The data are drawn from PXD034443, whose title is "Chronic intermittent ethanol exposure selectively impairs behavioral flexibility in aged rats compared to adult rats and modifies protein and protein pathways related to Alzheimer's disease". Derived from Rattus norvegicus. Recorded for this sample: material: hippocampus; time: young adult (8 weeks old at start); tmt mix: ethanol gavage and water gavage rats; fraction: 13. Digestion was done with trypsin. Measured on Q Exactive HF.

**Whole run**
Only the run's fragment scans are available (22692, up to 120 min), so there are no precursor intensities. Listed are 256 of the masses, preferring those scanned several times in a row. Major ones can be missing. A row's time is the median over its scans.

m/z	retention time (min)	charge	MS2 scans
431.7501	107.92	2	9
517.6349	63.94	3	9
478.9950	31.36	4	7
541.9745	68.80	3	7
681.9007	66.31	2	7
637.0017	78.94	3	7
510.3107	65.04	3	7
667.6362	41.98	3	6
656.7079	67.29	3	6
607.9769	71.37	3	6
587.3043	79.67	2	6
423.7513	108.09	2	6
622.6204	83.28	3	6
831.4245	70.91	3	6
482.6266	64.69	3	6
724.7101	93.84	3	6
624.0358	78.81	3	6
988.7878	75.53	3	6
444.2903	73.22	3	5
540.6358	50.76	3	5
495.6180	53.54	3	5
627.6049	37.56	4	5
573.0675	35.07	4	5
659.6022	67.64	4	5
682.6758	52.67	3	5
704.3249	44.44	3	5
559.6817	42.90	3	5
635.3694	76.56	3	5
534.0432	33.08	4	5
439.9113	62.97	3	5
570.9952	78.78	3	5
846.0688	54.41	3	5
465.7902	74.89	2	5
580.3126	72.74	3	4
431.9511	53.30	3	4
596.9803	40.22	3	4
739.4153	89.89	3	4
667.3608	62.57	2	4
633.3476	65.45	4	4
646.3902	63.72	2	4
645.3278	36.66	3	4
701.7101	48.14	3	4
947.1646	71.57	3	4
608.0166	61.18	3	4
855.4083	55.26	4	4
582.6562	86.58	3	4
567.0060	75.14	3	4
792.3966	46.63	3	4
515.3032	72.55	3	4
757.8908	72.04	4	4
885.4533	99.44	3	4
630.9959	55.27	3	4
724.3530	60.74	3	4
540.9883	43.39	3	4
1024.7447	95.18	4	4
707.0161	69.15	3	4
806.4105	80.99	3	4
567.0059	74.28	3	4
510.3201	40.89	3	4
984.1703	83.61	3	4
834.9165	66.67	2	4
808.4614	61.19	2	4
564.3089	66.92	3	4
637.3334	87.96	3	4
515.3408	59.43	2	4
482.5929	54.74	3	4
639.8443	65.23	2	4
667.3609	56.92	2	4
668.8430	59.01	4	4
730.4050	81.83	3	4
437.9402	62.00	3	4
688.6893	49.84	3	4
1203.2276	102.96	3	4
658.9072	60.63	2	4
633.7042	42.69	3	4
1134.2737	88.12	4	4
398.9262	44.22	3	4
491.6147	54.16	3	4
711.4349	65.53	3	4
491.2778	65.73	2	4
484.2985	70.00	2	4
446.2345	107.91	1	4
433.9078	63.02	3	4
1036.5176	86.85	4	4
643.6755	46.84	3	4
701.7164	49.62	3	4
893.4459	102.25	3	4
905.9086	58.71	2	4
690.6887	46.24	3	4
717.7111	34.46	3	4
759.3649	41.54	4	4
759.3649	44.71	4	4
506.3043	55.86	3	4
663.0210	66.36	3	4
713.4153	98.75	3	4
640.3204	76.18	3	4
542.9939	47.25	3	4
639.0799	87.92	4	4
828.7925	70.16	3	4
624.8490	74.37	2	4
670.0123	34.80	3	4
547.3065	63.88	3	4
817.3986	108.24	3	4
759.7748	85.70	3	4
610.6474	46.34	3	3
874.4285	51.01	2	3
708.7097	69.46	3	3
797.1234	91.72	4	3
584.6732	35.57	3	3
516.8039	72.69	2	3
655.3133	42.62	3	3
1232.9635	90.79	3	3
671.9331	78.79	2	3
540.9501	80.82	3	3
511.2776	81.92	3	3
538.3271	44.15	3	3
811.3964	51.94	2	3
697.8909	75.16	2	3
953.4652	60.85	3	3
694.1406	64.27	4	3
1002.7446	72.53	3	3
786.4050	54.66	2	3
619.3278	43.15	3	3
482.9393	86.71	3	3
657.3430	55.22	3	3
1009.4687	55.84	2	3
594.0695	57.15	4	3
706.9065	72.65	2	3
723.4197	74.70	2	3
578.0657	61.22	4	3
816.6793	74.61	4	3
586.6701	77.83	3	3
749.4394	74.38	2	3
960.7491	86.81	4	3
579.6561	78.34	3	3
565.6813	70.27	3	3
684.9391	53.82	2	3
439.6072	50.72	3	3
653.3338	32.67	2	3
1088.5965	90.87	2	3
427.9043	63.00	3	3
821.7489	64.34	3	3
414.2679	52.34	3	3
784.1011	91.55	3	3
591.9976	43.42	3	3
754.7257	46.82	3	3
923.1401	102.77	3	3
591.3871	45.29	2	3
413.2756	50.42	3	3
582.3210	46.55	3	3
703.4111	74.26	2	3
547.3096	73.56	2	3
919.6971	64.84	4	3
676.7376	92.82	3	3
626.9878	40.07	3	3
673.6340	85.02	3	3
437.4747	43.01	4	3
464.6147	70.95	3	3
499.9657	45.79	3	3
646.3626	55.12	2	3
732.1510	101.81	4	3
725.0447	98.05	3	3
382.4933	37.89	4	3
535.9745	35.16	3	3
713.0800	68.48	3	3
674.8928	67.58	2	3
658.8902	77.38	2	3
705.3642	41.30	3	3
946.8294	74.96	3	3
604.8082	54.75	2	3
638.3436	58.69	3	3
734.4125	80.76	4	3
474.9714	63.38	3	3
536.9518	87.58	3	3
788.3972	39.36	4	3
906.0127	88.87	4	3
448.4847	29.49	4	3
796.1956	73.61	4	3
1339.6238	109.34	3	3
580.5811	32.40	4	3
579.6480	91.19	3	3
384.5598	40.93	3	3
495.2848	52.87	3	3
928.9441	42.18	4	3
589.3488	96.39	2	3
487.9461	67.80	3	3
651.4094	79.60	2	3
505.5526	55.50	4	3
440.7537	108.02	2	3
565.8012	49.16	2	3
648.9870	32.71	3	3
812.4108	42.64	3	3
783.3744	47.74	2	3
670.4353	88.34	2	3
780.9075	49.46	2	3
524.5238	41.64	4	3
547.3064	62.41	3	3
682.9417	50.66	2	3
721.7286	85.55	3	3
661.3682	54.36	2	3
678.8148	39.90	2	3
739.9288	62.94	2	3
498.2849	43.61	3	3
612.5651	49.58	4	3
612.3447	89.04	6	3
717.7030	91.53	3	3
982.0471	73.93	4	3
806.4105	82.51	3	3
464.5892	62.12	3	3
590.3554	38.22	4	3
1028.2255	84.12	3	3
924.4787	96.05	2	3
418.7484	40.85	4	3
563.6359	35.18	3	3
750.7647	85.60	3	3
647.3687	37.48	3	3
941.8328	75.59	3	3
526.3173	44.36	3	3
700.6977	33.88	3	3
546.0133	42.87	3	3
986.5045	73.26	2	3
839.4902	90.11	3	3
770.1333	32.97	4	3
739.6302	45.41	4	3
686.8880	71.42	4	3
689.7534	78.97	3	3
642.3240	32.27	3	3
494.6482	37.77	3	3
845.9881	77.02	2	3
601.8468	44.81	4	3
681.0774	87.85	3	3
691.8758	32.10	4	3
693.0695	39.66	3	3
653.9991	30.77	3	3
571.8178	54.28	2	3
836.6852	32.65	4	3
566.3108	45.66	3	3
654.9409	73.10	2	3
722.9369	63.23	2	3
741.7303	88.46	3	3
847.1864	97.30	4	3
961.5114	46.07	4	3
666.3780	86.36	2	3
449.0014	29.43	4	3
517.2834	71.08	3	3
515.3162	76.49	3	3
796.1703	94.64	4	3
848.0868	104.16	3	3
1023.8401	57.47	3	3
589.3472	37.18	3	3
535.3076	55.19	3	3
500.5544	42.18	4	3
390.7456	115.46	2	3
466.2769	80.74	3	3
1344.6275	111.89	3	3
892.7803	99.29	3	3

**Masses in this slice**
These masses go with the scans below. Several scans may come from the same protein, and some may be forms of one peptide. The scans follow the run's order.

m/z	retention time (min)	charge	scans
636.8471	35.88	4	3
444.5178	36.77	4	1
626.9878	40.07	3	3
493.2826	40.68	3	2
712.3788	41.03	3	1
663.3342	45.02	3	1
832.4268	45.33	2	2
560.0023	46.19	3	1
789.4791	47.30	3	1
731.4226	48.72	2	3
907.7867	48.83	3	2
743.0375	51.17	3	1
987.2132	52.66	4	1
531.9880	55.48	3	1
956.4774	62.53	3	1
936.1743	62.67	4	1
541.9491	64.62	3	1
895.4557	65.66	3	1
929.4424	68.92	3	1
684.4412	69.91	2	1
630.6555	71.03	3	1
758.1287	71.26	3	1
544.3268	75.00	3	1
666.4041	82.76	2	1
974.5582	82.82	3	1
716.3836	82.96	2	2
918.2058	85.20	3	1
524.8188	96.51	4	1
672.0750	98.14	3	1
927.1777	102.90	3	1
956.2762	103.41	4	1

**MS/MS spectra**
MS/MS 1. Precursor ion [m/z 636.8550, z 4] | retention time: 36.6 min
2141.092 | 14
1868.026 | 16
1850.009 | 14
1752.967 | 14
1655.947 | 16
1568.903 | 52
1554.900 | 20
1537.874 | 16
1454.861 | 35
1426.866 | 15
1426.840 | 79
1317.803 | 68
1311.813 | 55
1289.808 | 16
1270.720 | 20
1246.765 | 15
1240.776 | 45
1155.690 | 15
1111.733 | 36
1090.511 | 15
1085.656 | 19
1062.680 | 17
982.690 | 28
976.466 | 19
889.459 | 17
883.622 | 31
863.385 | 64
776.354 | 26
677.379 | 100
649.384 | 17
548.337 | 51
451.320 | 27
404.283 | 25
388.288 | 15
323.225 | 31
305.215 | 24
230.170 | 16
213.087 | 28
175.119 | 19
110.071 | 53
Ion assignments: y1 = 451.32; y2 = 883.62; y3 = 982.69; y4 = 1111.73; y5 = 1240.78; y6 = 1311.81; y7 = 1426.84; y8 = 1554.90; y9 = 1655.95; y11 = 1868.03; b2 = 548.34; b3 = 677.38; b5 = 889.46; y8-NH3 = 1537.87; y10-H2O = 1752.97; y11-H2O = 1850.01; a3 = 649.38; internal PD = 213.09; cleaved tag = 305.22
Proposed peptides: {"DK[+304.2071]EPDTQDAEEVK[+304.2071]K[+304.2071]": "very high"}
Source protein: Kinesin heavy chain isoform 5A (Kif5a, Q6QLM7)

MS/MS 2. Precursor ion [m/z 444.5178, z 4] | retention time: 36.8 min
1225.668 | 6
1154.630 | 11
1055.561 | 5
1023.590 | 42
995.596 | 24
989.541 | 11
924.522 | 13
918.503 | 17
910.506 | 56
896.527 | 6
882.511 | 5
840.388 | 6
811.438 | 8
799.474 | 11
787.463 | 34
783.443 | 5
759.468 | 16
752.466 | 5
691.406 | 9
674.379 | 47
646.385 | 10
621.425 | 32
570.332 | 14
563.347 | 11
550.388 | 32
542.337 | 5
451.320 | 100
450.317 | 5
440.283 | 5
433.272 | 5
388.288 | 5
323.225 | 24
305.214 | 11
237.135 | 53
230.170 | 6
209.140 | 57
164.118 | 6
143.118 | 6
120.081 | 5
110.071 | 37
Ion assignments: y1 = 451.32; y2 = 550.39; y3 = 621.43; y4 = 752.47; b6 = 910.51; b7 = 1023.59; b8 = 1154.63; b9 = 1225.67; a6 = 882.51; a7 = 995.60; immonium H = 110.07; cleaved tag = 305.21
Proposed peptides: {"[+304.2071]-HVPSGQIMAVK[+304.2071]": "very high"}
Source protein: mitogen-activated protein kinase kinase (Map2k6, A0ABK0M3C5)

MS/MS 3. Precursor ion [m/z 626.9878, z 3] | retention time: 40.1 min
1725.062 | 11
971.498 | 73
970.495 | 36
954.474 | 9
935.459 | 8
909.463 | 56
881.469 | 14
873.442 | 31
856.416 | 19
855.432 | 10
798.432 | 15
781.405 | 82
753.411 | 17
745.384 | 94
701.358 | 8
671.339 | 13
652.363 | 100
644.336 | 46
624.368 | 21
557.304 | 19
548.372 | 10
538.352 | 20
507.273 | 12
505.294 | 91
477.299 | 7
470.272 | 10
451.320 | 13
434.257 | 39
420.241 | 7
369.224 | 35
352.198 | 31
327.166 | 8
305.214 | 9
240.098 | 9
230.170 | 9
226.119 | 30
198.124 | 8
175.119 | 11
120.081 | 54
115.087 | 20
Ion assignments: y1 = 175.12; y3 = 369.22; y4 = 470.27; y5 = 557.30; y6 = 644.34; y7 = 745.38; y8 = 873.44; y9 = 970.50; b1 = 434.26; b2 = 505.29; b3 = 652.36; b4 = 781.41; b5 = 909.46; y3-NH3 = 352.20; y8-H2O = 855.43; y8-NH3 = 856.42; a2 = 477.30; a3 = 624.37; a4 = 753.41; a5 = 881.47; internal QP-CO = 198.12; internal QP = 226.12; internal PQT = 327.17; immonium F = 120.08; cleaved tag = 305.21
Proposed peptides: {"[+304.2071]-EAFEQPQTSSTPPR": "very high"}
Source protein: mitogen-activated protein kinase kinase (Map2k6, A0ABK0M3C5)

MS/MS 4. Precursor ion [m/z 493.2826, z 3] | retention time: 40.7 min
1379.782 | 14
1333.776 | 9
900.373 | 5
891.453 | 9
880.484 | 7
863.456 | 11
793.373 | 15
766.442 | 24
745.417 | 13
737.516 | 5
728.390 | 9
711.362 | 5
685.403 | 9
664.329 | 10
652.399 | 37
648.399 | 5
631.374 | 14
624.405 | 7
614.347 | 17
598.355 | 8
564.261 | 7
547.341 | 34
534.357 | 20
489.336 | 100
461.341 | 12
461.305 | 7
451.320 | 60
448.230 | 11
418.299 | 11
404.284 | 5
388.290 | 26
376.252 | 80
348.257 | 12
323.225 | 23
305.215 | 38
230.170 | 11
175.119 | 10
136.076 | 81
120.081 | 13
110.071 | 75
Ion assignments: y1 = 451.32; y2 = 598.36; b1 = 376.25; b2 = 489.34; b3 = 652.40; b4 = 766.44; b5 = 880.48; y2-CH4SO = 534.36; y3-CH4SO = 648.40; b5-NH3 = 863.46; a1 = 348.26; a2 = 461.34; a3 = 624.41; immonium Y = 136.08; cleaved tag = 305.22
Proposed peptides: {"[+304.2071]-AIYNNM[+15.9949]K[+304.2071]": "very high"}
Source protein: Sarcoplasmic/endoplasmic reticulum calcium ATPase 2 (Atp2a2, P11507) (or a close relative)

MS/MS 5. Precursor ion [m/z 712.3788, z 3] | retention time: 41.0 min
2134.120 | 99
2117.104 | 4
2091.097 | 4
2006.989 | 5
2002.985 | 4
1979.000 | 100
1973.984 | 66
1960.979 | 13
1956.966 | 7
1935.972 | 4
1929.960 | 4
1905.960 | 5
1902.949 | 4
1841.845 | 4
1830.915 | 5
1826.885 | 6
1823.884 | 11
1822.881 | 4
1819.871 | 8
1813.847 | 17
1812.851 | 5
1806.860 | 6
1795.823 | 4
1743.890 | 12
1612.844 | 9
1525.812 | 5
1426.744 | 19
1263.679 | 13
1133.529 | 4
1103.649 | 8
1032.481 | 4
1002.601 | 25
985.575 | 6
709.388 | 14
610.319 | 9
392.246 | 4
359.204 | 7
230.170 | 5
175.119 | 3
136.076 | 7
Ion assignments: y1 = 175.12; y3 = 359.20; y6 = 1002.60; y7 = 1103.65; y8 = 1263.68; y9 = 1426.74; y10 = 1525.81; y11 = 1612.84; y12 = 1743.89; b1 = 392.25; b3 = 610.32; b4 = 709.39; b6 = 1032.48; b7 = 1133.53; y6-NH3 = 985.58; immonium Y = 136.08
Proposed peptides: {"[+304.2071]-SMSVYC[+57.0215]TPNK[+304.2071]PSR": "very high"}
Source protein: Sarcoplasmic/endoplasmic reticulum calcium ATPase 2 (Atp2a2, P11507)

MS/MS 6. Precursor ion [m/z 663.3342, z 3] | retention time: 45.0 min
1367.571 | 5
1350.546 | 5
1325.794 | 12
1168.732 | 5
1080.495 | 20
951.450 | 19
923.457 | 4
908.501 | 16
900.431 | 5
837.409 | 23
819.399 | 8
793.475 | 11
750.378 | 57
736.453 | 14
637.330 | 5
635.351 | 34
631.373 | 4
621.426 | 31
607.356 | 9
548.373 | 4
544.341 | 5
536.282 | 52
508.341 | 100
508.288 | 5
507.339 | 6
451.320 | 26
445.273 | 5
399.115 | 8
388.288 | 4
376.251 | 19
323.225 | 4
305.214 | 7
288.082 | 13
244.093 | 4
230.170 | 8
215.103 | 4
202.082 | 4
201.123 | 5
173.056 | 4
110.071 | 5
Ion assignments: y1 = 451.32; y2 = 508.34; y3 = 621.43; y4 = 736.45; y5 = 793.48; y6 = 908.50; b1 = 376.25; b2 = 536.28; b3 = 635.35; b4 = 750.38; b5 = 837.41; b6 = 951.45; b7 = 1080.50; b10 = 1367.57; b5-H2O = 819.40; b10-NH3 = 1350.55; a2 = 508.29; a3 = 607.36; a6 = 923.46; internal N[+0.9840]G = 173.06; internal SN = 202.08; internal VD = 215.10; internal NE = 244.09; internal N[+0.9840]GD = 288.08; cleaved tag = 305.21
Proposed peptides: {"[+304.2071]-AC[+57.0215]VDSNEN[+0.9840]GDLGK[+304.2071]": "very high"}
Source protein: Tripeptidyl-peptidase 2 (Tpp2, Q64560)

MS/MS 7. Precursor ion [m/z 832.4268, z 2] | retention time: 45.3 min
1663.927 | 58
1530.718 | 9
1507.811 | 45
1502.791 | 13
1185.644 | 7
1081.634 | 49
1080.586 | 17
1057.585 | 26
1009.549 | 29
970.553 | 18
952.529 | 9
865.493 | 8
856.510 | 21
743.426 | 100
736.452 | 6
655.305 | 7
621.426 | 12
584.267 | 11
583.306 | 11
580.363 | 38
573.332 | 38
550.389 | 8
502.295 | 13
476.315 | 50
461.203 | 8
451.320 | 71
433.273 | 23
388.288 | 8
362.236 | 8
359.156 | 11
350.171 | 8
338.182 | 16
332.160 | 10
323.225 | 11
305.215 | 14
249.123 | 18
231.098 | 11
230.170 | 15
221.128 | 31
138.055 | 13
Ion assignments: y1 = 451.32; y2 = 580.36; y3 = 743.43; y4 = 856.51; y5 = 970.55; y6 = 1057.59; y7 = 1185.64; b2 = 249.12; b3 = 350.17; b3-H2O = 332.16; b4-H2O = 461.20; a2 = 221.13; internal TE = 231.10; internal TEQ = 359.16; cleaved tag = 305.22
Proposed peptides: {"TFTEQSNIYEK[+304.2071]": "very high"}
Source protein: Dystonin (Dst, A0A8I5ZQD4)

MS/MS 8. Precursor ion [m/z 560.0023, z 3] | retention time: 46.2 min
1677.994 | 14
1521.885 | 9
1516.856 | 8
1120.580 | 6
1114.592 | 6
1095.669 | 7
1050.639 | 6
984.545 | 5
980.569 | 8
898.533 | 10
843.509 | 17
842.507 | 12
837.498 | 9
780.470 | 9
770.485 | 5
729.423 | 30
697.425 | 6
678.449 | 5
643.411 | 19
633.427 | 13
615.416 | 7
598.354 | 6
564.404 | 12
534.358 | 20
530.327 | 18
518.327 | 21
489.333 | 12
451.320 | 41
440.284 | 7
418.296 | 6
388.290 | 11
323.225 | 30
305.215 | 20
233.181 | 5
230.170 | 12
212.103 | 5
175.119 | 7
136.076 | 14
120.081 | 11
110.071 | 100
Ion assignments: y1 = 451.32; y2 = 564.40; y3 = 678.45; y5 = 898.53; b2 = 530.33; b3 = 643.41; b4 = 780.47; b5 = 837.50; b7 = 1114.59; a3 = 615.42; parent = 1677.99; immonium H = 110.07; immonium Y = 136.08; cleaved tag = 305.22
Proposed peptides: {"[+304.2071]-PQIHGYNLK[+304.2071]": "very high"}
Source protein: Elongator complex protein 2 (Elp2, Q496Z0)

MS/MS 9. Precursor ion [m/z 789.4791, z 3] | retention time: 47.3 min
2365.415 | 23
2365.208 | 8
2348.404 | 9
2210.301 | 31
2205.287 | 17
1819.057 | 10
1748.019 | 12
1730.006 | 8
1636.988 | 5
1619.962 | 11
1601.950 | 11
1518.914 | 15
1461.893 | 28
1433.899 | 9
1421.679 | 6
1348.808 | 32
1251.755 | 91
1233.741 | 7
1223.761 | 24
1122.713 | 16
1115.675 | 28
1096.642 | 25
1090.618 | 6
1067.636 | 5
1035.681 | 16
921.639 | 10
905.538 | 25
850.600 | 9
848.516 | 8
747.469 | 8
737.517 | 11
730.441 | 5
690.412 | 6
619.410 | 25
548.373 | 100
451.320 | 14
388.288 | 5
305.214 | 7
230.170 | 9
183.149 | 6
Ion assignments: y1 = 451.32; y2 = 548.37; y3 = 619.41; y4 = 747.47; y5 = 848.52; y6 = 905.54; y8 = 1115.68; b1 = 737.52; b2 = 850.60; b3 = 921.64; b4 = 1035.68; b5 = 1122.71; b6 = 1251.76; b7 = 1348.81; b8 = 1461.89; b9 = 1518.91; b10 = 1619.96; b11 = 1748.02; b12 = 1819.06; y4-NH3 = 730.44; b6-H2O = 1233.74; b10-H2O = 1601.95; b11-H2O = 1730.01; a6 = 1223.76; a8 = 1433.90; cleaved tag = 305.21
Proposed peptides: {"[+304.2071]-K[+304.2071]LANSEPIGTQAPK[+304.2071]": "very high"}
Source protein: Dystonin (Dst, A0A8I5ZQD4)

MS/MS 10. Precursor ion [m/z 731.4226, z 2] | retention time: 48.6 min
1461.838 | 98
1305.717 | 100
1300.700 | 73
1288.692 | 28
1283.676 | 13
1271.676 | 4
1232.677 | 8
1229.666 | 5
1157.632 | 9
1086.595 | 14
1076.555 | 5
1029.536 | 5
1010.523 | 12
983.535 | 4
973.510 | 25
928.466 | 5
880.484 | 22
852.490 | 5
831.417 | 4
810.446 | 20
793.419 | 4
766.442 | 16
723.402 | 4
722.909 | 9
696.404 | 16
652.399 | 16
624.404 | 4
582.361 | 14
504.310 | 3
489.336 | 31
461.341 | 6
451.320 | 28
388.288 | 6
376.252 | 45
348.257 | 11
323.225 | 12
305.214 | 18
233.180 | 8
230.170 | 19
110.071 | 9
Against scan 4, the neutral mass is about 16.00 Da lighter. The peaks in common include that scan's b1, b2, b3, b4, b5 and y1. Shifted by that mass: that scan's y2 to 582.36.
Ion assignments: y1 = 451.32; y2 = 582.36; y3 = 696.40; y4 = 810.45; y5 = 973.51; y6 = 1086.60; b1 = 376.25; b2 = 489.34; b3 = 652.40; b4 = 766.44; b5 = 880.48; y4-NH3 = 793.42; a1 = 348.26; a2 = 461.34; a3 = 624.40; a5 = 852.49; parent-NH3^2 = 722.91; parent = 1461.84; cleaved tag = 305.21
Proposed peptides: {"[+304.2071]-AIYNNMK[+304.2071]": "very high"}
Source protein: Sarcoplasmic/endoplasmic reticulum calcium ATPase 2 (Atp2a2, P11507) (or a close relative)

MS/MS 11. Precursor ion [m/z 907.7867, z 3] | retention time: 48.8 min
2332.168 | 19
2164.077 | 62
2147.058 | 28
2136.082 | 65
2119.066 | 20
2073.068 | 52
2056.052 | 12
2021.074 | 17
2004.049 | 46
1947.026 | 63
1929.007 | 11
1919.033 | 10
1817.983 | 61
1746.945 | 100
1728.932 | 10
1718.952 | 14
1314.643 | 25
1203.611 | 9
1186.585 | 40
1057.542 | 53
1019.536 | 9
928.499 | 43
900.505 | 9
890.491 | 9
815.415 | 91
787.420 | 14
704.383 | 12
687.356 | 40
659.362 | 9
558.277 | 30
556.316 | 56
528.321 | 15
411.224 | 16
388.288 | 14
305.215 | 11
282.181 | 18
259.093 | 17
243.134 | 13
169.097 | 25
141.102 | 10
Ion assignments: y5 = 558.28; b3 = 556.32; b4 = 687.36; b5 = 815.42; b6 = 928.50; b7 = 1057.54; b8 = 1186.59; b9 = 1314.64; b10 = 1746.95; b11 = 1817.98; b12 = 1947.03; b13 = 2004.05; b14 = 2164.08; b16 = 2332.17; y2-H2O = 259.09; b10-H2O = 1728.93; b12-H2O = 1929.01; b14-NH3 = 2147.06; a3 = 528.32; a4 = 659.36; a5 = 787.42; a6 = 900.51; a10 = 1718.95; a12 = 1919.03; a14 = 2136.08; internal PA-CO = 141.10; internal PA = 169.10; internal LE = 243.13; internal PAL = 282.18; internal PALE = 411.22; cleaved tag = 305.22
Proposed peptides: {"[+304.2071]-GGHMQLEEQK[+304.2071]AEGC[+57.0215]PALEE": "very high"}
Source protein: Ras and Rab interactor 1 (Rin1, P97680)

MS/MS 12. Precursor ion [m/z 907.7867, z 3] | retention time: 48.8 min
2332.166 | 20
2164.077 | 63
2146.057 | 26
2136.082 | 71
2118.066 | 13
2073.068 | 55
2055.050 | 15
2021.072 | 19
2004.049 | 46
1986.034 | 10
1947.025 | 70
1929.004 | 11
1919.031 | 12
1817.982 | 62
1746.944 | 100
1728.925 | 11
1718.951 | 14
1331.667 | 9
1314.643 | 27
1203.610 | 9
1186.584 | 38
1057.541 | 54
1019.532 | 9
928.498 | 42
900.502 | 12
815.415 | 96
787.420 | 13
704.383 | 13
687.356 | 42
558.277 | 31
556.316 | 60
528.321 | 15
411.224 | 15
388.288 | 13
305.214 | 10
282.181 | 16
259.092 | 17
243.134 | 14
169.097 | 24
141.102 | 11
The same precursor as scan 11 and at about the same time. The peaks in common include scan 11's b9, b10, b11, b12, b13, b14, b16 and y5.
Ion assignments: y5 = 558.28; b3 = 556.32; b4 = 687.36; b5 = 815.42; b6 = 928.50; b7 = 1057.54; b8 = 1186.58; b9 = 1314.64; b10 = 1746.94; b11 = 1817.98; b12 = 1947.03; b13 = 2004.05; b14 = 2164.08; b16 = 2332.17; y2-H2O = 259.09; b10-H2O = 1728.93; b12-H2O = 1929.00; b13-H2O = 1986.03; b14-H2O = 2146.06; a3 = 528.32; a5 = 787.42; a6 = 900.50; a10 = 1718.95; a12 = 1919.03; a14 = 2136.08; internal PA-CO = 141.10; internal PA = 169.10; internal LE = 243.13; internal PAL = 282.18; internal PALE = 411.22; cleaved tag = 305.21
Proposed peptides: {"[+304.2071]-GGHMQLEEQK[+304.2071]AEGC[+57.0215]PALEE": "very high"}
Source protein: Ras and Rab interactor 1 (Rin1, P97680)

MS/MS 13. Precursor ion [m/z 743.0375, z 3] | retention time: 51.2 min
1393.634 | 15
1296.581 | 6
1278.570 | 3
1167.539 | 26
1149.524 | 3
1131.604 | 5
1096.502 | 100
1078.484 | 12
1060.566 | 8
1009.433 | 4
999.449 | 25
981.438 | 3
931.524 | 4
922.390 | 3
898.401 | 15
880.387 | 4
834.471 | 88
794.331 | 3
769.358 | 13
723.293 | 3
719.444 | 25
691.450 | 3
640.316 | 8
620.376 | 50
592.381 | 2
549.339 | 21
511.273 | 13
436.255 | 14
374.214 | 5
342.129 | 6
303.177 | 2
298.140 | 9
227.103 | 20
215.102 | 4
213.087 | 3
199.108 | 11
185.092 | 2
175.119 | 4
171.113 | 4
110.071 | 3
Ion assignments: y1 = 175.12; y2 = 303.18; y3 = 374.21; y4 = 511.27; y5 = 640.32; y6 = 769.36; y7 = 898.40; y8 = 999.45; y9 = 1096.50; y10 = 1167.54; y11 = 1296.58; y12 = 1393.63; b1 = 436.26; b2 = 549.34; b3 = 620.38; b4 = 719.44; b5 = 834.47; b6 = 931.52; b7 = 1060.57; b8 = 1131.60; y7-H2O = 880.39; y8-H2O = 981.44; y9-H2O = 1078.48; y10-H2O = 1149.52; y11-H2O = 1278.57; a3 = 592.38; a4 = 691.45; internal AV = 171.11; internal DP-CO = 185.09; internal PT = 199.11; internal DP = 213.09; internal VD = 215.10; internal PE = 227.10; internal PEA = 298.14; internal DPE = 342.13; internal PTEEEH = 723.29; immonium H = 110.07
Proposed peptides: {"[+304.2071]-MLAVDPEAPTEEEHAQR": "very high"}
Source protein: Inositol-trisphosphate 3-kinase A (Itpka, P17105)

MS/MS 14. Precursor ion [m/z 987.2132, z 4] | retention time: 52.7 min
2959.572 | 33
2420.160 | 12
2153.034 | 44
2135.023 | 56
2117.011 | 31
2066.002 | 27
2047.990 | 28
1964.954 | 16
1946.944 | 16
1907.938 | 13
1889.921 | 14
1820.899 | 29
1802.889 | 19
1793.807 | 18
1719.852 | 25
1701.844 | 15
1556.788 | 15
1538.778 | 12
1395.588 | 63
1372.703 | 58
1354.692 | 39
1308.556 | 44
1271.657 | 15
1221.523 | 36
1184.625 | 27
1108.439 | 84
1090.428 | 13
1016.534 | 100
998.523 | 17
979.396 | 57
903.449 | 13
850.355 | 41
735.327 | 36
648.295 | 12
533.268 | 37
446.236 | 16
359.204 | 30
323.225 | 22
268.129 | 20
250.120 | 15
Ion assignments: y3 = 359.20; y4 = 446.24; y5 = 533.27; y6 = 648.30; y7 = 735.33; y8 = 850.36; y9 = 979.40; y10 = 1108.44; y11 = 1221.52; y12 = 1308.56; y13 = 1395.59; y17 = 1793.81; b6 = 903.45; b7 = 1016.53; b9 = 1184.63; b10 = 1271.66; b11 = 1372.70; b13 = 1556.79; b14 = 1719.85; b15 = 1820.90; b16 = 1907.94; b17 = 1964.95; b18 = 2066.00; b19 = 2153.03; y10-H2O = 1090.43; b7-H2O = 998.52; b11-H2O = 1354.69; b13-H2O = 1538.78; b14-H2O = 1701.84; b15-H2O = 1802.89; b16-H2O = 1889.92; b17-H2O = 1946.94; b18-H2O = 2047.99; b19-H2O = 2135.02; b22-H2O = 2420.16
Proposed peptides: {"[+304.2071]-GEHSSTLPASTPSYTSGTSPTSLSSLEEDSDSSPSR": "very high"}
Source protein: Protein bassoon (Bsn, O88778)

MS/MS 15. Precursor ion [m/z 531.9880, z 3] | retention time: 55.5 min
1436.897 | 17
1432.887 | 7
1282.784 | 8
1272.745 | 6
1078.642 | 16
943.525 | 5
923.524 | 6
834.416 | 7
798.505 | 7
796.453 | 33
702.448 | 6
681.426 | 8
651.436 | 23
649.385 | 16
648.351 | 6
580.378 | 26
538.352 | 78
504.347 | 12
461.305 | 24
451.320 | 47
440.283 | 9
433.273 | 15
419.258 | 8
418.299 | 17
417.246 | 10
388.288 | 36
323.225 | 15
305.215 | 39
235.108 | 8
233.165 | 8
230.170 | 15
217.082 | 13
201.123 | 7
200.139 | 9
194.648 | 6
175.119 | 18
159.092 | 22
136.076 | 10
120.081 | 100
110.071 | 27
Ion assignments: y1 = 451.32; y2 = 538.35; y3 = 651.44; y4 = 798.51; b2 = 580.38; b3 = 681.43; b4 = 796.45; b5 = 943.53; internal LS = 201.12; internal TD = 217.08; internal K[+304.2071]TD = 649.39; immonium F = 120.08; cleaved tag = 305.22
Proposed peptides: {"FK[+304.2071]TDFLSK[+304.2071]": "very high"}
Source protein: Neurofibromin (Nf1, P97526)

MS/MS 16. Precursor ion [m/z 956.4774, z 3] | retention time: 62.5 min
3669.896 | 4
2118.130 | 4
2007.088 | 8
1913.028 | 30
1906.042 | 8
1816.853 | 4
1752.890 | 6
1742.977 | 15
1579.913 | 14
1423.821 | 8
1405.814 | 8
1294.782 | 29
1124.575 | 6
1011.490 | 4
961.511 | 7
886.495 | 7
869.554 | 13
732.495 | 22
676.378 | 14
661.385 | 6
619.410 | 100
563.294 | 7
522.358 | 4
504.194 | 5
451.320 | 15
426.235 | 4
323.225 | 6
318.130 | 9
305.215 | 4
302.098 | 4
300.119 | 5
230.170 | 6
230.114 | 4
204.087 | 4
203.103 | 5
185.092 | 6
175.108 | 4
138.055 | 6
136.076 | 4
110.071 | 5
Ion assignments: none
Proposed peptides: unassigned

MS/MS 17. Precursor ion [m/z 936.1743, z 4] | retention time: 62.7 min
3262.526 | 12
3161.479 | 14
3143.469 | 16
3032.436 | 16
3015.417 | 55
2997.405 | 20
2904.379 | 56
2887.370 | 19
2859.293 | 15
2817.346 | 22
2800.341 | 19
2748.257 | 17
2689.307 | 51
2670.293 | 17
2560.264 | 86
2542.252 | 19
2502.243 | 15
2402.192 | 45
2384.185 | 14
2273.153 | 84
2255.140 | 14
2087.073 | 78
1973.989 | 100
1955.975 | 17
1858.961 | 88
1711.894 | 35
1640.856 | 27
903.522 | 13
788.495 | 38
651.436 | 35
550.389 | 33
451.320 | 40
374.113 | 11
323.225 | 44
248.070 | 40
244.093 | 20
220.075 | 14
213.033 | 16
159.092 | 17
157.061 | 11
Ion assignments: y1 = 451.32; y2 = 550.39; y3 = 651.44; y4 = 788.50; y5 = 903.52; immonium W = 159.09
Proposed peptides: {"[+304.2071]-SC[+57.0215]SGSTEQSEEGTEWLDFASC[+57.0215]GEDHTVK[+304.2071]": "low"}
Source protein: Elongator complex protein 2 (Elp2, Q496Z0), if the peptide is right

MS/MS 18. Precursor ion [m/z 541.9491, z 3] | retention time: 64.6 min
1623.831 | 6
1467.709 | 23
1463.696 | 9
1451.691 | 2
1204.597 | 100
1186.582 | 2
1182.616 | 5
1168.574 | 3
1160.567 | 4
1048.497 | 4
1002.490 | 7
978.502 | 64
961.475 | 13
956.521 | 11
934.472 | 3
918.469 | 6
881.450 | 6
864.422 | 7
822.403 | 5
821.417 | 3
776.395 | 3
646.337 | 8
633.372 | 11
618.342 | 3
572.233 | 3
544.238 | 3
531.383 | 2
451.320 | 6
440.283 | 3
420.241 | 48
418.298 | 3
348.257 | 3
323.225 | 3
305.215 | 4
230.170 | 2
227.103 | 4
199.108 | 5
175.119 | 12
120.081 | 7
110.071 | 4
Ion assignments: y1 = 175.12; y5 = 633.37; y7 = 881.45; y8 = 978.50; y10 = 1204.60; b1 = 420.24; b3 = 646.34; y7-NH3 = 864.42; y8-NH3 = 961.48; y10-H2O = 1186.58; a3 = 618.34; parent = 1623.83; internal PE-CO = 199.11; internal PE = 227.10; internal PEPPE[+21.9819] = 572.23; immonium F = 120.08; cleaved tag = 305.22
Proposed peptides: {"[+304.2071]-DPEPPEPLTFR with a sodium ion in place of a proton (+21.982 Da); the site is not settled": "high"}
Source protein: Protein bassoon (Bsn, O88778)

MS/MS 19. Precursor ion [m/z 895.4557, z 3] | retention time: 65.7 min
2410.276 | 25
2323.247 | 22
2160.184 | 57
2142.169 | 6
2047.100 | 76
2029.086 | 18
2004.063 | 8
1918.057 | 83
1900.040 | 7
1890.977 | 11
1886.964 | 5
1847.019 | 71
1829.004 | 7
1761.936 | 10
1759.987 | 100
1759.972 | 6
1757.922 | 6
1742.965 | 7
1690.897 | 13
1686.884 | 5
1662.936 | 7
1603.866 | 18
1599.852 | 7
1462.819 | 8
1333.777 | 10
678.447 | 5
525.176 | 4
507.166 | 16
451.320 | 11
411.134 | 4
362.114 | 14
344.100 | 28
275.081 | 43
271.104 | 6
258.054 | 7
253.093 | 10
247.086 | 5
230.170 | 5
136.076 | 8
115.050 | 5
Ion assignments: y1 = 451.32; y3 = 678.45; y8 = 1333.78; y9 = 1462.82; y11 = 1662.94; y12 = 1759.99; y13 = 1847.02; y14 = 1918.06; y15 = 2047.10; y16 = 2160.18; y17 = 2323.25; y18 = 2410.28; b2 = 275.08; b3 = 362.11; b4 = 525.18; y12-NH3 = 1742.97; y13-H2O = 1829.00; y14-H2O = 1900.04; y15-H2O = 2029.09; y16-H2O = 2142.17; b2-NH3 = 258.05; b3-H2O = 344.10; b4-H2O = 507.17; a2 = 247.09; internal C[+57.0215]SY = 411.13; immonium Y = 136.08
Proposed peptides: {"NC[+57.0215]SYLEASPSLEQLREENLK[+304.2071]": "very high"}
Source protein: Arginine--tRNA ligase, cytoplasmic (Rars1, P40329)

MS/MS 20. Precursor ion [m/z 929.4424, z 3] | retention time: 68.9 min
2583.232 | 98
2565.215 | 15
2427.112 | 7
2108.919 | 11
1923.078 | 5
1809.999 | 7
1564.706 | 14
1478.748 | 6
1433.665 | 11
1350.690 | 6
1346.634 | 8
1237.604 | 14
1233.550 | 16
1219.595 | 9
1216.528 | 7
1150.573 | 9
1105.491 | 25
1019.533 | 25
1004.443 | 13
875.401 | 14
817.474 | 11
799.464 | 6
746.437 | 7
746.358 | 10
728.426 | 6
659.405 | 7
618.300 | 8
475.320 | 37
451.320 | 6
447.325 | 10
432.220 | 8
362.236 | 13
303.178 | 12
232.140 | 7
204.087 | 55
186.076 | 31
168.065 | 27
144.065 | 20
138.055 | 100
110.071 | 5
Ion assignments: y2 = 232.14; y3 = 303.18; y4 = 432.22; y5 = 618.30; y6 = 746.36; y7 = 875.40; y8 = 1004.44; y9 = 1105.49; y10 = 1233.55; y11 = 1346.63; y12 = 1433.67; y13 = 1564.71; y19 = 2108.92; b1 = 362.24; b2 = 475.32; b4 = 659.41; b5 = 746.44; b6 = 817.47; b8 = 1019.53; b9 = 1150.57; b10 = 1237.60; b11 = 1350.69; b12 = 1478.75; y10-NH3 = 1216.53; b5-H2O = 728.43; b6-H2O = 799.46; b10-H2O = 1219.60; a2 = 447.33; oxonium HexNAc fragment = 138.06; oxonium HexNAc fragment = 144.07; oxonium HexNAc-2H2O = 168.07; oxonium HexNAc-H2O = 186.08; oxonium HexNAc = 204.09; Y0 = 2583.23
Proposed peptides: {"[+304.2071]-GLPSSASDMSLQTEEQWEAGR with O-linked sugar of composition HexNAc1 (+203.079 Da); the site is not settled": "high"}
Source protein: Protein bassoon (Bsn, O88778)

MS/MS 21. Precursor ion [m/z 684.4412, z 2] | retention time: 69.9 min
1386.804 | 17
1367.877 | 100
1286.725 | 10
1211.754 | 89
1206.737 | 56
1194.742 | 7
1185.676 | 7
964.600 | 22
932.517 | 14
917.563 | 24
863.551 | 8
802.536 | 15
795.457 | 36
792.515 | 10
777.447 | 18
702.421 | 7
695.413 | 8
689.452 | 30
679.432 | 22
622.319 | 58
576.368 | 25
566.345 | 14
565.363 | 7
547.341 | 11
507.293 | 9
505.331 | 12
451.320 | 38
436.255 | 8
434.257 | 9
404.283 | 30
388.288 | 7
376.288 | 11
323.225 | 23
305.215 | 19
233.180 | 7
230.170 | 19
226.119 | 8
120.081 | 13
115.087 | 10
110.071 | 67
Ion assignments: y1 = 451.32; y2 = 566.35; y3 = 679.43; y4 = 792.52; y5 = 863.55; y6 = 964.60; b1 = 404.28; b2 = 505.33; b3 = 576.37; b4 = 689.45; b5 = 802.54; b6 = 917.56; a1 = 376.29; parent = 1367.88; cleaved tag = 305.22
Proposed peptides: {"[+304.2071]-VTAILDK[+304.2071]": "very high"}
Source protein: Neurofibromin (Nf1, P97526)

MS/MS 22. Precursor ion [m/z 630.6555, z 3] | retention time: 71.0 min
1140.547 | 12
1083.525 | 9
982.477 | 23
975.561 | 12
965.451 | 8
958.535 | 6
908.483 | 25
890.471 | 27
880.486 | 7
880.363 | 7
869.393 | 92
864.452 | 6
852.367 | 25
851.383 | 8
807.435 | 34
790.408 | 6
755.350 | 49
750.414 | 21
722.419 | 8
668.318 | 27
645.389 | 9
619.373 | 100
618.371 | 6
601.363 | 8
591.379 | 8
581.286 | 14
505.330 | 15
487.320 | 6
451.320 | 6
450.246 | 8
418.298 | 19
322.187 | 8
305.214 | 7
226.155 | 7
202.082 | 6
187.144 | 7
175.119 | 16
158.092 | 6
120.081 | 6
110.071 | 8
Ion assignments: y1 = 175.12; y2 = 322.19; y3 = 450.25; y4 = 581.29; y5 = 668.32; y6 = 755.35; y7 = 869.39; y8 = 982.48; y9 = 1083.53; y10 = 1140.55; b1 = 418.30; b2 = 505.33; b3 = 619.37; b4 = 750.41; b5 = 807.44; b6 = 908.48; y1-NH3 = 158.09; y7-H2O = 851.38; y7-NH3 = 852.37; y8-NH3 = 965.45; b2-H2O = 487.32; b3-H2O = 601.36; b5-NH3 = 790.41; b6-H2O = 890.47; a3 = 591.38; a4 = 722.42; a6 = 880.49; internal SN = 202.08; immonium F = 120.08; cleaved tag = 305.21
Proposed peptides: {"[+304.2071]-LSNMGTLNSSMQFR": "very high"}
Source protein: Prickle planar cell polarity protein 2 (Prickle2, A0ABK0LLG8)

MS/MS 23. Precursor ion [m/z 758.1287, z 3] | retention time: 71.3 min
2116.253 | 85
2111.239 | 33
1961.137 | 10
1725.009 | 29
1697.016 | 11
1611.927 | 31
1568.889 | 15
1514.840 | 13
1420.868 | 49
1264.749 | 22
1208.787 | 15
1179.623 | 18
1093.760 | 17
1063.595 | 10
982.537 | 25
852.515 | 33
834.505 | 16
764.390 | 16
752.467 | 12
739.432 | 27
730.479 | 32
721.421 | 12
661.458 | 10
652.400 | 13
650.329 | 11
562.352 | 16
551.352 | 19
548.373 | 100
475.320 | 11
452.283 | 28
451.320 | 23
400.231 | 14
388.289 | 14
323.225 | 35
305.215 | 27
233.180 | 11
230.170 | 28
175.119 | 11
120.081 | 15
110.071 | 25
Ion assignments: y1 = 451.32; y2 = 548.37; y3 = 661.46; y4 = 1093.76; y5 = 1208.79; y7 = 1420.87; b1 = 452.28; b2 = 551.35; b3 = 652.40; b4 = 739.43; b5 = 852.52; b8 = 1179.62; b9 = 1611.93; b10 = 1725.01; b4-H2O = 721.42; b5-H2O = 834.51; a10 = 1697.02; immonium F = 120.08; cleaved tag = 305.22
Proposed peptides: {"[+304.2071]-FVTSLPDDK[+304.2071]IPK[+304.2071]": "very high"}
Source protein: Tripeptidyl-peptidase 2 (Tpp2, Q64560)

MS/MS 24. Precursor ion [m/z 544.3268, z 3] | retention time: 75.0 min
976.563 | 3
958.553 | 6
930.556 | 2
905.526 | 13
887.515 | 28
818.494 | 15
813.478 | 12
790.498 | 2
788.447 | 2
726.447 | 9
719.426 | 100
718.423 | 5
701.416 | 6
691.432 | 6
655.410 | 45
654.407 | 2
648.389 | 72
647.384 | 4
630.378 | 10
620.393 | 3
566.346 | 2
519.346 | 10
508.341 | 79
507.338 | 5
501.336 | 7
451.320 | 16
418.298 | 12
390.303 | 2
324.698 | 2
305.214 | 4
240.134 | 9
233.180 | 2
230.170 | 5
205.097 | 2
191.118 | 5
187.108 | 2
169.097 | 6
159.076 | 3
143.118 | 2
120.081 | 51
Ion assignments: y1 = 451.32; y2 = 508.34; y3 = 655.41; y4 = 726.45; y5 = 813.48; b1 = 418.30; b2 = 519.35; b3 = 648.39; b4 = 719.43; b5 = 818.49; b6 = 905.53; b7 = 976.56; b2-H2O = 501.34; b3-H2O = 630.38; b4-H2O = 701.42; b6-H2O = 887.52; b7-H2O = 958.55; a1 = 390.30; a3 = 620.39; a4 = 691.43; a5 = 790.50; internal SA = 159.08; internal VS-H2O = 169.10; internal VS = 187.11; internal FG = 205.10; immonium F = 120.08; cleaved tag = 305.21
Proposed peptides: {"[+304.2071]-LTEAVSAFGK[+304.2071]": "very high"}
Source protein: Protein bassoon (Bsn, O88778)

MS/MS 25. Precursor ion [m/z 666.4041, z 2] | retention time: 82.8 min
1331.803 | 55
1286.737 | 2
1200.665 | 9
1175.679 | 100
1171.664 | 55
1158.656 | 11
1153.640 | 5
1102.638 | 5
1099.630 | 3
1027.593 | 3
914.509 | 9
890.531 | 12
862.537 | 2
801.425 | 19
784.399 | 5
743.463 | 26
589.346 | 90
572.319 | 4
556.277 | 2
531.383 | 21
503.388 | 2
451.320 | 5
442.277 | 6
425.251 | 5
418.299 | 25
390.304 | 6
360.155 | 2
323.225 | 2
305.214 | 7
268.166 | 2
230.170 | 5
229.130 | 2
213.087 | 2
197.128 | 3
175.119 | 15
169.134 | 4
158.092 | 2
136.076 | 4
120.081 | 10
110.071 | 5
Ion assignments: y1 = 175.12; y4 = 442.28; y5 = 589.35; y7 = 801.43; y8 = 914.51; b1 = 418.30; b2 = 531.38; b4 = 743.46; b5 = 890.53; y1-NH3 = 158.09; y2-NH3 = 229.13; y4-NH3 = 425.25; y5-NH3 = 572.32; y7-NH3 = 784.40; a1 = 390.30; a2 = 503.39; a5 = 862.54; parent = 1331.80; internal PV-CO = 169.13; internal PV = 197.13; internal PD = 213.09; internal PVA = 268.17; internal PDF = 360.16; internal PDFPV = 556.28; immonium F = 120.08; cleaved tag = 305.21
Proposed peptides: {"[+304.2071]-LIPDFPVAR": "very high"}
Source protein: ATPase WRNIP1 (Wrnip1, Q8CG07)

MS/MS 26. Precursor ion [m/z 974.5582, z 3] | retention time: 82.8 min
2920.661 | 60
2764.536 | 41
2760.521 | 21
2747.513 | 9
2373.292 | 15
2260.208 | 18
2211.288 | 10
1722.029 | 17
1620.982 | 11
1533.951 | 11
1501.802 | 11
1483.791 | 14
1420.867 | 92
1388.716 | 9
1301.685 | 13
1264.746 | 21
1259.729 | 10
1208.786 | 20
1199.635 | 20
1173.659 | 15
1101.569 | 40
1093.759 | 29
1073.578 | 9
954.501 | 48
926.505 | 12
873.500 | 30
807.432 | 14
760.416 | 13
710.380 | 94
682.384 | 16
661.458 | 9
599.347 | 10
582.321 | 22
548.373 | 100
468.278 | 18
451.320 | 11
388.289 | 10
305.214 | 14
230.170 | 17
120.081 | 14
Against scan 23, the neutral mass is about 649.29 Da heavier. Recurring here: scan 23's y1, y2, y3, y4, y5 and y7. Moved by the same mass: scan 23's b1 to 1101.57 (b6 here), b3 to 1301.69 (b8 here), b4 to 1388.72 (b9 here), b5 to 1501.80 (b10 here).
Ion assignments: y1 = 451.32; y2 = 548.37; y3 = 661.46; y4 = 1093.76; y5 = 1208.79; y7 = 1420.87; y8 = 1533.95; y9 = 1620.98; y10 = 1722.03; b1 = 468.28; b2 = 582.32; b3 = 710.38; b4 = 807.43; b5 = 954.50; b6 = 1101.57; b8 = 1301.69; b9 = 1388.72; b10 = 1501.80; b10-H2O = 1483.79; a3 = 682.38; a5 = 926.51; a6 = 1073.58; internal PDDK[+304.2071] = 760.42; internal PDDK[+304.2071]I = 873.50; immonium F = 120.08; cleaved tag = 305.21
Proposed peptides: {"[+304.2071]-YNQPFFVTSLPDDK[+304.2071]IPK[+304.2071]": "very high"}
Source protein: Tripeptidyl-peptidase 2 (Tpp2, Q64560)

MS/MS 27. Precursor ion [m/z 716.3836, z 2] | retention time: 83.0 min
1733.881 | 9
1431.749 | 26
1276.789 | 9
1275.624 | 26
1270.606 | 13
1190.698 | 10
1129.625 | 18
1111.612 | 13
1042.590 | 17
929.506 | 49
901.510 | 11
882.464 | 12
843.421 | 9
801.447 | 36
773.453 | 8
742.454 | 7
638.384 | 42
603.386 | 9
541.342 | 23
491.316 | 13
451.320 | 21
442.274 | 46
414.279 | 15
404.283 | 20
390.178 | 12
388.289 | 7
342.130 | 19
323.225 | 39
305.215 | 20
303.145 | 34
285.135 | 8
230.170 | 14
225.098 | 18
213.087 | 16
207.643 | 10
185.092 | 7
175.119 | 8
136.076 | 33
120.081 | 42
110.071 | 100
Ion assignments: y2 = 303.15; y3 = 390.18; b1 = 404.28; b2 = 491.32; b3 = 638.38; b4 = 801.45; b5 = 929.51; b6 = 1042.59; b7 = 1129.63; y2-H2O = 285.14; b7-H2O = 1111.61; a4 = 773.45; a5 = 901.51; internal SH = 225.10; immonium H = 110.07; immonium F = 120.08; immonium Y = 136.08; cleaved tag = 305.22
Proposed peptides: {"[+304.2071]-VSFYQLSHF": "very high"}
Source protein: Sarcoplasmic/endoplasmic reticulum calcium ATPase 2 (Atp2a2, P11507)

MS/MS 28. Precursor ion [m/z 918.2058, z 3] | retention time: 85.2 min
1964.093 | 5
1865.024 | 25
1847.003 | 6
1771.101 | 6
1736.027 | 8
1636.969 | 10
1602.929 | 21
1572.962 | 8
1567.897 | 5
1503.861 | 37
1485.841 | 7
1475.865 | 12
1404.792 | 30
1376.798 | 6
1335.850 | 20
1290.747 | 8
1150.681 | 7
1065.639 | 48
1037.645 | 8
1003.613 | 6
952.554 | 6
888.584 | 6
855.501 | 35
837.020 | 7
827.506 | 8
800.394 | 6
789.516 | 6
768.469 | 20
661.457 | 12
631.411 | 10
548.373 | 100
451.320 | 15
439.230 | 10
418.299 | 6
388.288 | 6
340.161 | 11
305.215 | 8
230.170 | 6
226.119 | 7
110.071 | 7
Ion assignments: y1 = 451.32; y2 = 548.37; y3 = 661.46; y4 = 789.52; y5 = 888.58; y6 = 1003.61; y7 = 1150.68; b1 = 418.30; b3 = 631.41; b4 = 768.47; b5 = 855.50; b6 = 952.55; b7 = 1065.64; b9 = 1290.75; b10 = 1404.79; b11 = 1503.86; b12 = 1602.93; b14 = 1865.02; b15 = 1964.09; b11-H2O = 1485.84; b14-H2O = 1847.00; a5 = 827.51; a7 = 1037.65; a11 = 1475.87; parent^2 = 1376.80; internal PQ = 226.12; internal PQN = 340.16; internal PQNV = 439.23; immonium H = 110.07; cleaved tag = 305.22
Proposed peptides: {"[+304.2071]-LVNHSPLPQNVVFDVQIPK[+304.2071]": "very high"}
Source protein: Inter-alpha-trypsin inhibitor heavy chain 2 (Itih2, A0A8I5ZVC4)

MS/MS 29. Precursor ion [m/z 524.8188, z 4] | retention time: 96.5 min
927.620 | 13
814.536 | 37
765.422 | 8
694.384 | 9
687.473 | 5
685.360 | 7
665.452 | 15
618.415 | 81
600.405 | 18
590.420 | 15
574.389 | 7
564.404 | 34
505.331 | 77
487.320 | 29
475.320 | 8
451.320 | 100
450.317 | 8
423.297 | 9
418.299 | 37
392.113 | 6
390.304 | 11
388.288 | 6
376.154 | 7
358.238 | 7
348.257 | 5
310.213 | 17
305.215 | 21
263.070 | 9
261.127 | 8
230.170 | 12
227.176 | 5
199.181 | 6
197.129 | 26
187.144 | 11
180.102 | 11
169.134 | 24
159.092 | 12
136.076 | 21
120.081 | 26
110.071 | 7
Ion assignments: y1 = 451.32; y2 = 564.40; y3 = 665.45; b1 = 418.30; b2 = 505.33; b3 = 618.42; b5 = 814.54; b6 = 927.62; b2-H2O = 487.32; b3-H2O = 600.41; a1 = 390.30; a3 = 590.42; internal PV-CO = 169.13; internal PV = 197.13; internal IL-CO = 199.18; internal IL = 227.18; internal LM[+15.9949] = 261.13; internal M[+15.9949]D = 263.07; internal LPV = 310.21; internal LM[+15.9949]D = 376.15; internal M[+15.9949]DE = 392.11; internal LPVI = 423.30; internal PVILM[+15.9949]D = 685.36; cleaved tag = 305.22
Proposed peptides: {"[+304.2071]-ISLPVILM[+15.9949]DETLK[+304.2071]": "very high"}
Source protein: Sarcoplasmic/endoplasmic reticulum calcium ATPase 2 (Atp2a2, P11507)

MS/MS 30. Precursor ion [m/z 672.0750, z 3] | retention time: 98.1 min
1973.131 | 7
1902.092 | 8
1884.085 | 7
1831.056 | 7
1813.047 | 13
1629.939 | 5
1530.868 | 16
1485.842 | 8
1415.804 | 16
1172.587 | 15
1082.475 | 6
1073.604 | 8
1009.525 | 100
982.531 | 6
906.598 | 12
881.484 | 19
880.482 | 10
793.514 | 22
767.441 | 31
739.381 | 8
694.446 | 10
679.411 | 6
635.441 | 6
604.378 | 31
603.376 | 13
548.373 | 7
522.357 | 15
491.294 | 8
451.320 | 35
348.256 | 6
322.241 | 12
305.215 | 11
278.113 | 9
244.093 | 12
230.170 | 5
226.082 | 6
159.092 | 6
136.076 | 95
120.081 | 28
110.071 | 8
Ion assignments: y1 = 451.32; y2 = 522.36; y3 = 635.44; b3 = 694.45; b4 = 793.51; b5 = 906.60; immonium Y = 136.08; cleaved tag = 305.22
Proposed peptides: {"[+304.2071]-LLYVLEADSAIAK[+304.2071]": "very high"}
Source protein: Periplakin (Ppl, A6K4P2)

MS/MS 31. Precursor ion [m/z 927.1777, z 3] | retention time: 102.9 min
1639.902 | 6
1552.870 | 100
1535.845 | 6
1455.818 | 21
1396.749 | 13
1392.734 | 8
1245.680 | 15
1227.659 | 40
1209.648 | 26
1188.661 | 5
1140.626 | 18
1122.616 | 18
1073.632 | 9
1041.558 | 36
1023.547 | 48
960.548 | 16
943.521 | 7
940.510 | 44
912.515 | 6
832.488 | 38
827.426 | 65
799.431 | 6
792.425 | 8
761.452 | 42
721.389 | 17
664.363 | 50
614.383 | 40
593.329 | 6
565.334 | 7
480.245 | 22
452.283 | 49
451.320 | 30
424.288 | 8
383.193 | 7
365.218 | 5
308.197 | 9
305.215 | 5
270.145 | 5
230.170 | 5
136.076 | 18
Ion assignments: y1 = 451.32; y2 = 614.38; y3 = 761.45; y4 = 832.49; y5 = 960.55; y6 = 1073.63; y7 = 1188.66; y8 = 1245.68; y10 = 1455.82; y11 = 1552.87; y12 = 1639.90; b1 = 452.28; b3 = 664.36; b4 = 827.43; b5 = 940.51; b6 = 1041.56; b7 = 1140.63; b8 = 1227.66; y5-NH3 = 943.52; y11-NH3 = 1535.85; b6-H2O = 1023.55; b7-H2O = 1122.62; b8-H2O = 1209.65; a1 = 424.29; a4 = 799.43; a5 = 912.52; internal PPI = 308.20; internal PPIG = 365.22; internal PIGD = 383.19; internal PPIGD = 480.25; internal PPIGDL = 593.33; immonium Y = 136.08; cleaved tag = 305.22
Proposed peptides: {"[+304.2071]-FPDYLTVSPPIGDLQAFYK[+304.2071]": "very high"}
Source protein: Arginine--tRNA ligase, cytoplasmic (Rars1, P40329)

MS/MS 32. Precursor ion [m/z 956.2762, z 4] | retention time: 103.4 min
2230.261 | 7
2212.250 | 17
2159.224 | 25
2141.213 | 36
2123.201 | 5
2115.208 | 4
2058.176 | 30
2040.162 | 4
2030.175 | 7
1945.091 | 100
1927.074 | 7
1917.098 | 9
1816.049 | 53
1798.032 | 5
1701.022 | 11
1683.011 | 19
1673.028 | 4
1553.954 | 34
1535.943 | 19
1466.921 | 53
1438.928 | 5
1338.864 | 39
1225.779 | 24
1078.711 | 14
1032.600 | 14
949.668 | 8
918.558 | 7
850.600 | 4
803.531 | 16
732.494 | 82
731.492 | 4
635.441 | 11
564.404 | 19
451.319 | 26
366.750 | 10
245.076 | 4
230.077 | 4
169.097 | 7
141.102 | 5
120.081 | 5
Ion assignments: y1 = 451.32; y2 = 564.40; y3 = 635.44; y4 = 732.49; y4^2 = 366.75; y5 = 803.53; y6 = 918.56; y7 = 1032.60; b2 = 850.60; b3 = 949.67; b4 = 1078.71; b5 = 1225.78; b6 = 1338.86; b7 = 1466.92; b8 = 1553.95; b9 = 1701.02; b10 = 1816.05; b11 = 1945.09; b12 = 2058.18; b13 = 2159.22; b14 = 2230.26; b8-H2O = 1535.94; b9-H2O = 1683.01; b10-H2O = 1798.03; b11-H2O = 1927.07; b12-H2O = 2040.16; b13-H2O = 2141.21; b14-H2O = 2212.25; a7 = 1438.93; a9 = 1673.03; a11 = 1917.10; a12 = 2030.18; internal AP-CO = 141.10; internal AP = 169.10; internal ND = 230.08; internal DE = 245.08; immonium F = 120.08
Proposed peptides: {"[+304.2071]-K[+304.2071]IVEFLQSFDEITAMTGDGVNDAPALK[+304.2071]": "very high"}
Source protein: Sarcoplasmic/endoplasmic reticulum calcium ATPase 2 (Atp2a2, P11507)

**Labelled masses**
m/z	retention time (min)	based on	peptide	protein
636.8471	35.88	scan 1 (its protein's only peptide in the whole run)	DK[+304.2071]EPDTQDAEEVK[+304.2071]K[+304.2071]	Kif5a (rests on one peptide)
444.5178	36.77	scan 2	[+304.2071]-HVPSGQIMAVK[+304.2071]	Map2k6
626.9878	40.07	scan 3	[+304.2071]-EAFEQPQTSSTPPR	Map2k6
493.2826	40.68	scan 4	[+304.2071]-AIYNNM[+15.9949]K[+304.2071]	Atp2a2 (or a close relative)
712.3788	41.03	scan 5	[+304.2071]-SMSVYC[+57.0215]TPNK[+304.2071]PSR	Atp2a2
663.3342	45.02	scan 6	[+304.2071]-AC[+57.0215]VDSNEN[+0.9840]GDLGK[+304.2071]	Tpp2
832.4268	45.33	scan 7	TFTEQSNIYEK[+304.2071]	Dst
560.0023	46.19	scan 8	[+304.2071]-PQIHGYNLK[+304.2071]	Elp2
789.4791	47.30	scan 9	[+304.2071]-K[+304.2071]LANSEPIGTQAPK[+304.2071]	Dst
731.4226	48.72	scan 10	[+304.2071]-AIYNNMK[+304.2071]	Atp2a2 (or a close relative)
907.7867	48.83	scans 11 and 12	[+304.2071]-GGHMQLEEQK[+304.2071]AEGC[+57.0215]PALEE	Rin1
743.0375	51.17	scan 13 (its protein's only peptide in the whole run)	[+304.2071]-MLAVDPEAPTEEEHAQR	Itpka (rests on one peptide)
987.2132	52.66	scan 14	[+304.2071]-GEHSSTLPASTPSYTSGTSPTSLSSLEEDSDSSPSR	Bsn
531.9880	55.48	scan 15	FK[+304.2071]TDFLSK[+304.2071]	Nf1
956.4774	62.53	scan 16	unknown	-
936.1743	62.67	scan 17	[+304.2071]-SC[+57.0215]SGSTEQSEEGTEWLDFASC[+57.0215]GEDHTVK[+304.2071] (uncertain)	Elp2, if the peptide is right
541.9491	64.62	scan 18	[+304.2071]-DPEPPEPLTFR plus a sodium ion in place of a proton (+21.982 Da), site not determined	Bsn
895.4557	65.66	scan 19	NC[+57.0215]SYLEASPSLEQLREENLK[+304.2071]	Rars1
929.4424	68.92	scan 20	[+304.2071]-GLPSSASDMSLQTEEQWEAGR + O-linked sugar of composition HexNAc1 (+203.079 Da) (site open)	Bsn
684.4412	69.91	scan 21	[+304.2071]-VTAILDK[+304.2071]	Nf1
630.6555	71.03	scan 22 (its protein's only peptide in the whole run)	[+304.2071]-LSNMGTLNSSMQFR	Prickle2 (rests on one peptide)
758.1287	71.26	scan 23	[+304.2071]-FVTSLPDDK[+304.2071]IPK[+304.2071]	Tpp2
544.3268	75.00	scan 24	[+304.2071]-LTEAVSAFGK[+304.2071]	Bsn
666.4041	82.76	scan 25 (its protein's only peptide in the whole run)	[+304.2071]-LIPDFPVAR	Wrnip1 (rests on one peptide)
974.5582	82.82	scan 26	[+304.2071]-YNQPFFVTSLPDDK[+304.2071]IPK[+304.2071]	Tpp2
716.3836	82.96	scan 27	[+304.2071]-VSFYQLSHF	Atp2a2
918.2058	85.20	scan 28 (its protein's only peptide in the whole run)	[+304.2071]-LVNHSPLPQNVVFDVQIPK[+304.2071]	Itih2 (rests on one peptide)
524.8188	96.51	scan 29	[+304.2071]-ISLPVILM[+15.9949]DETLK[+304.2071]	Atp2a2
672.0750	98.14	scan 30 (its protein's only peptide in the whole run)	[+304.2071]-LLYVLEADSAIAK[+304.2071]	Ppl (rests on one peptide)
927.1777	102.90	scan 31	[+304.2071]-FPDYLTVSPPIGDLQAFYK[+304.2071]	Rars1
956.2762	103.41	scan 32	[+304.2071]-K[+304.2071]IVEFLQSFDEITAMTGDGVNDAPALK[+304.2071]	Atp2a2

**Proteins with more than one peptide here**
- Scans 2 and 3: 2 peptides of mitogen-activated protein kinase kinase (Map2k6, A0ABK0M3C5). These scans cover residues 19-32 and 73-83 of its 335 residues.
- Scans 4, 5, 10, 27, 29 and 32: 5 peptides of Sarcoplasmic/endoplasmic reticulum calcium ATPase 2 (Atp2a2, P11507). These scans cover residues 493-505, 685-711, 751-757, 864-872 and 972-984 of its 1043 residues. 1 of the peptides could also come from a close relative.
- Scans 6, 23 and 26: 3 peptides of Tripeptidyl-peptidase 2 (Tpp2, Q64560). These scans cover residues 208-220 and 945-961 of its 1249 residues.
- Scans 7 and 9: 2 peptides of Dystonin (Dst, A0A8I5ZQD4). These scans cover residues 4988-4998 and 5616-5629 of its 7701 residues.
- Scans 14, 18, 20 and 24: 4 peptides of Protein bassoon (Bsn, O88778). These scans cover residues 972-1007, 1939-1949, 2524-2544 and 3923-3932 of its 3938 residues.
- Scans 15 and 21: 2 peptides of Neurofibromin (Nf1, P97526). These scans cover residues 1635-1642 and 1952-1958 of its 2820 residues.
- Scans 19 and 31: 2 peptides of Arginine--tRNA ligase, cytoplasmic (Rars1, P40329). These scans cover residues 31-50 and 256-274 of its 660 residues.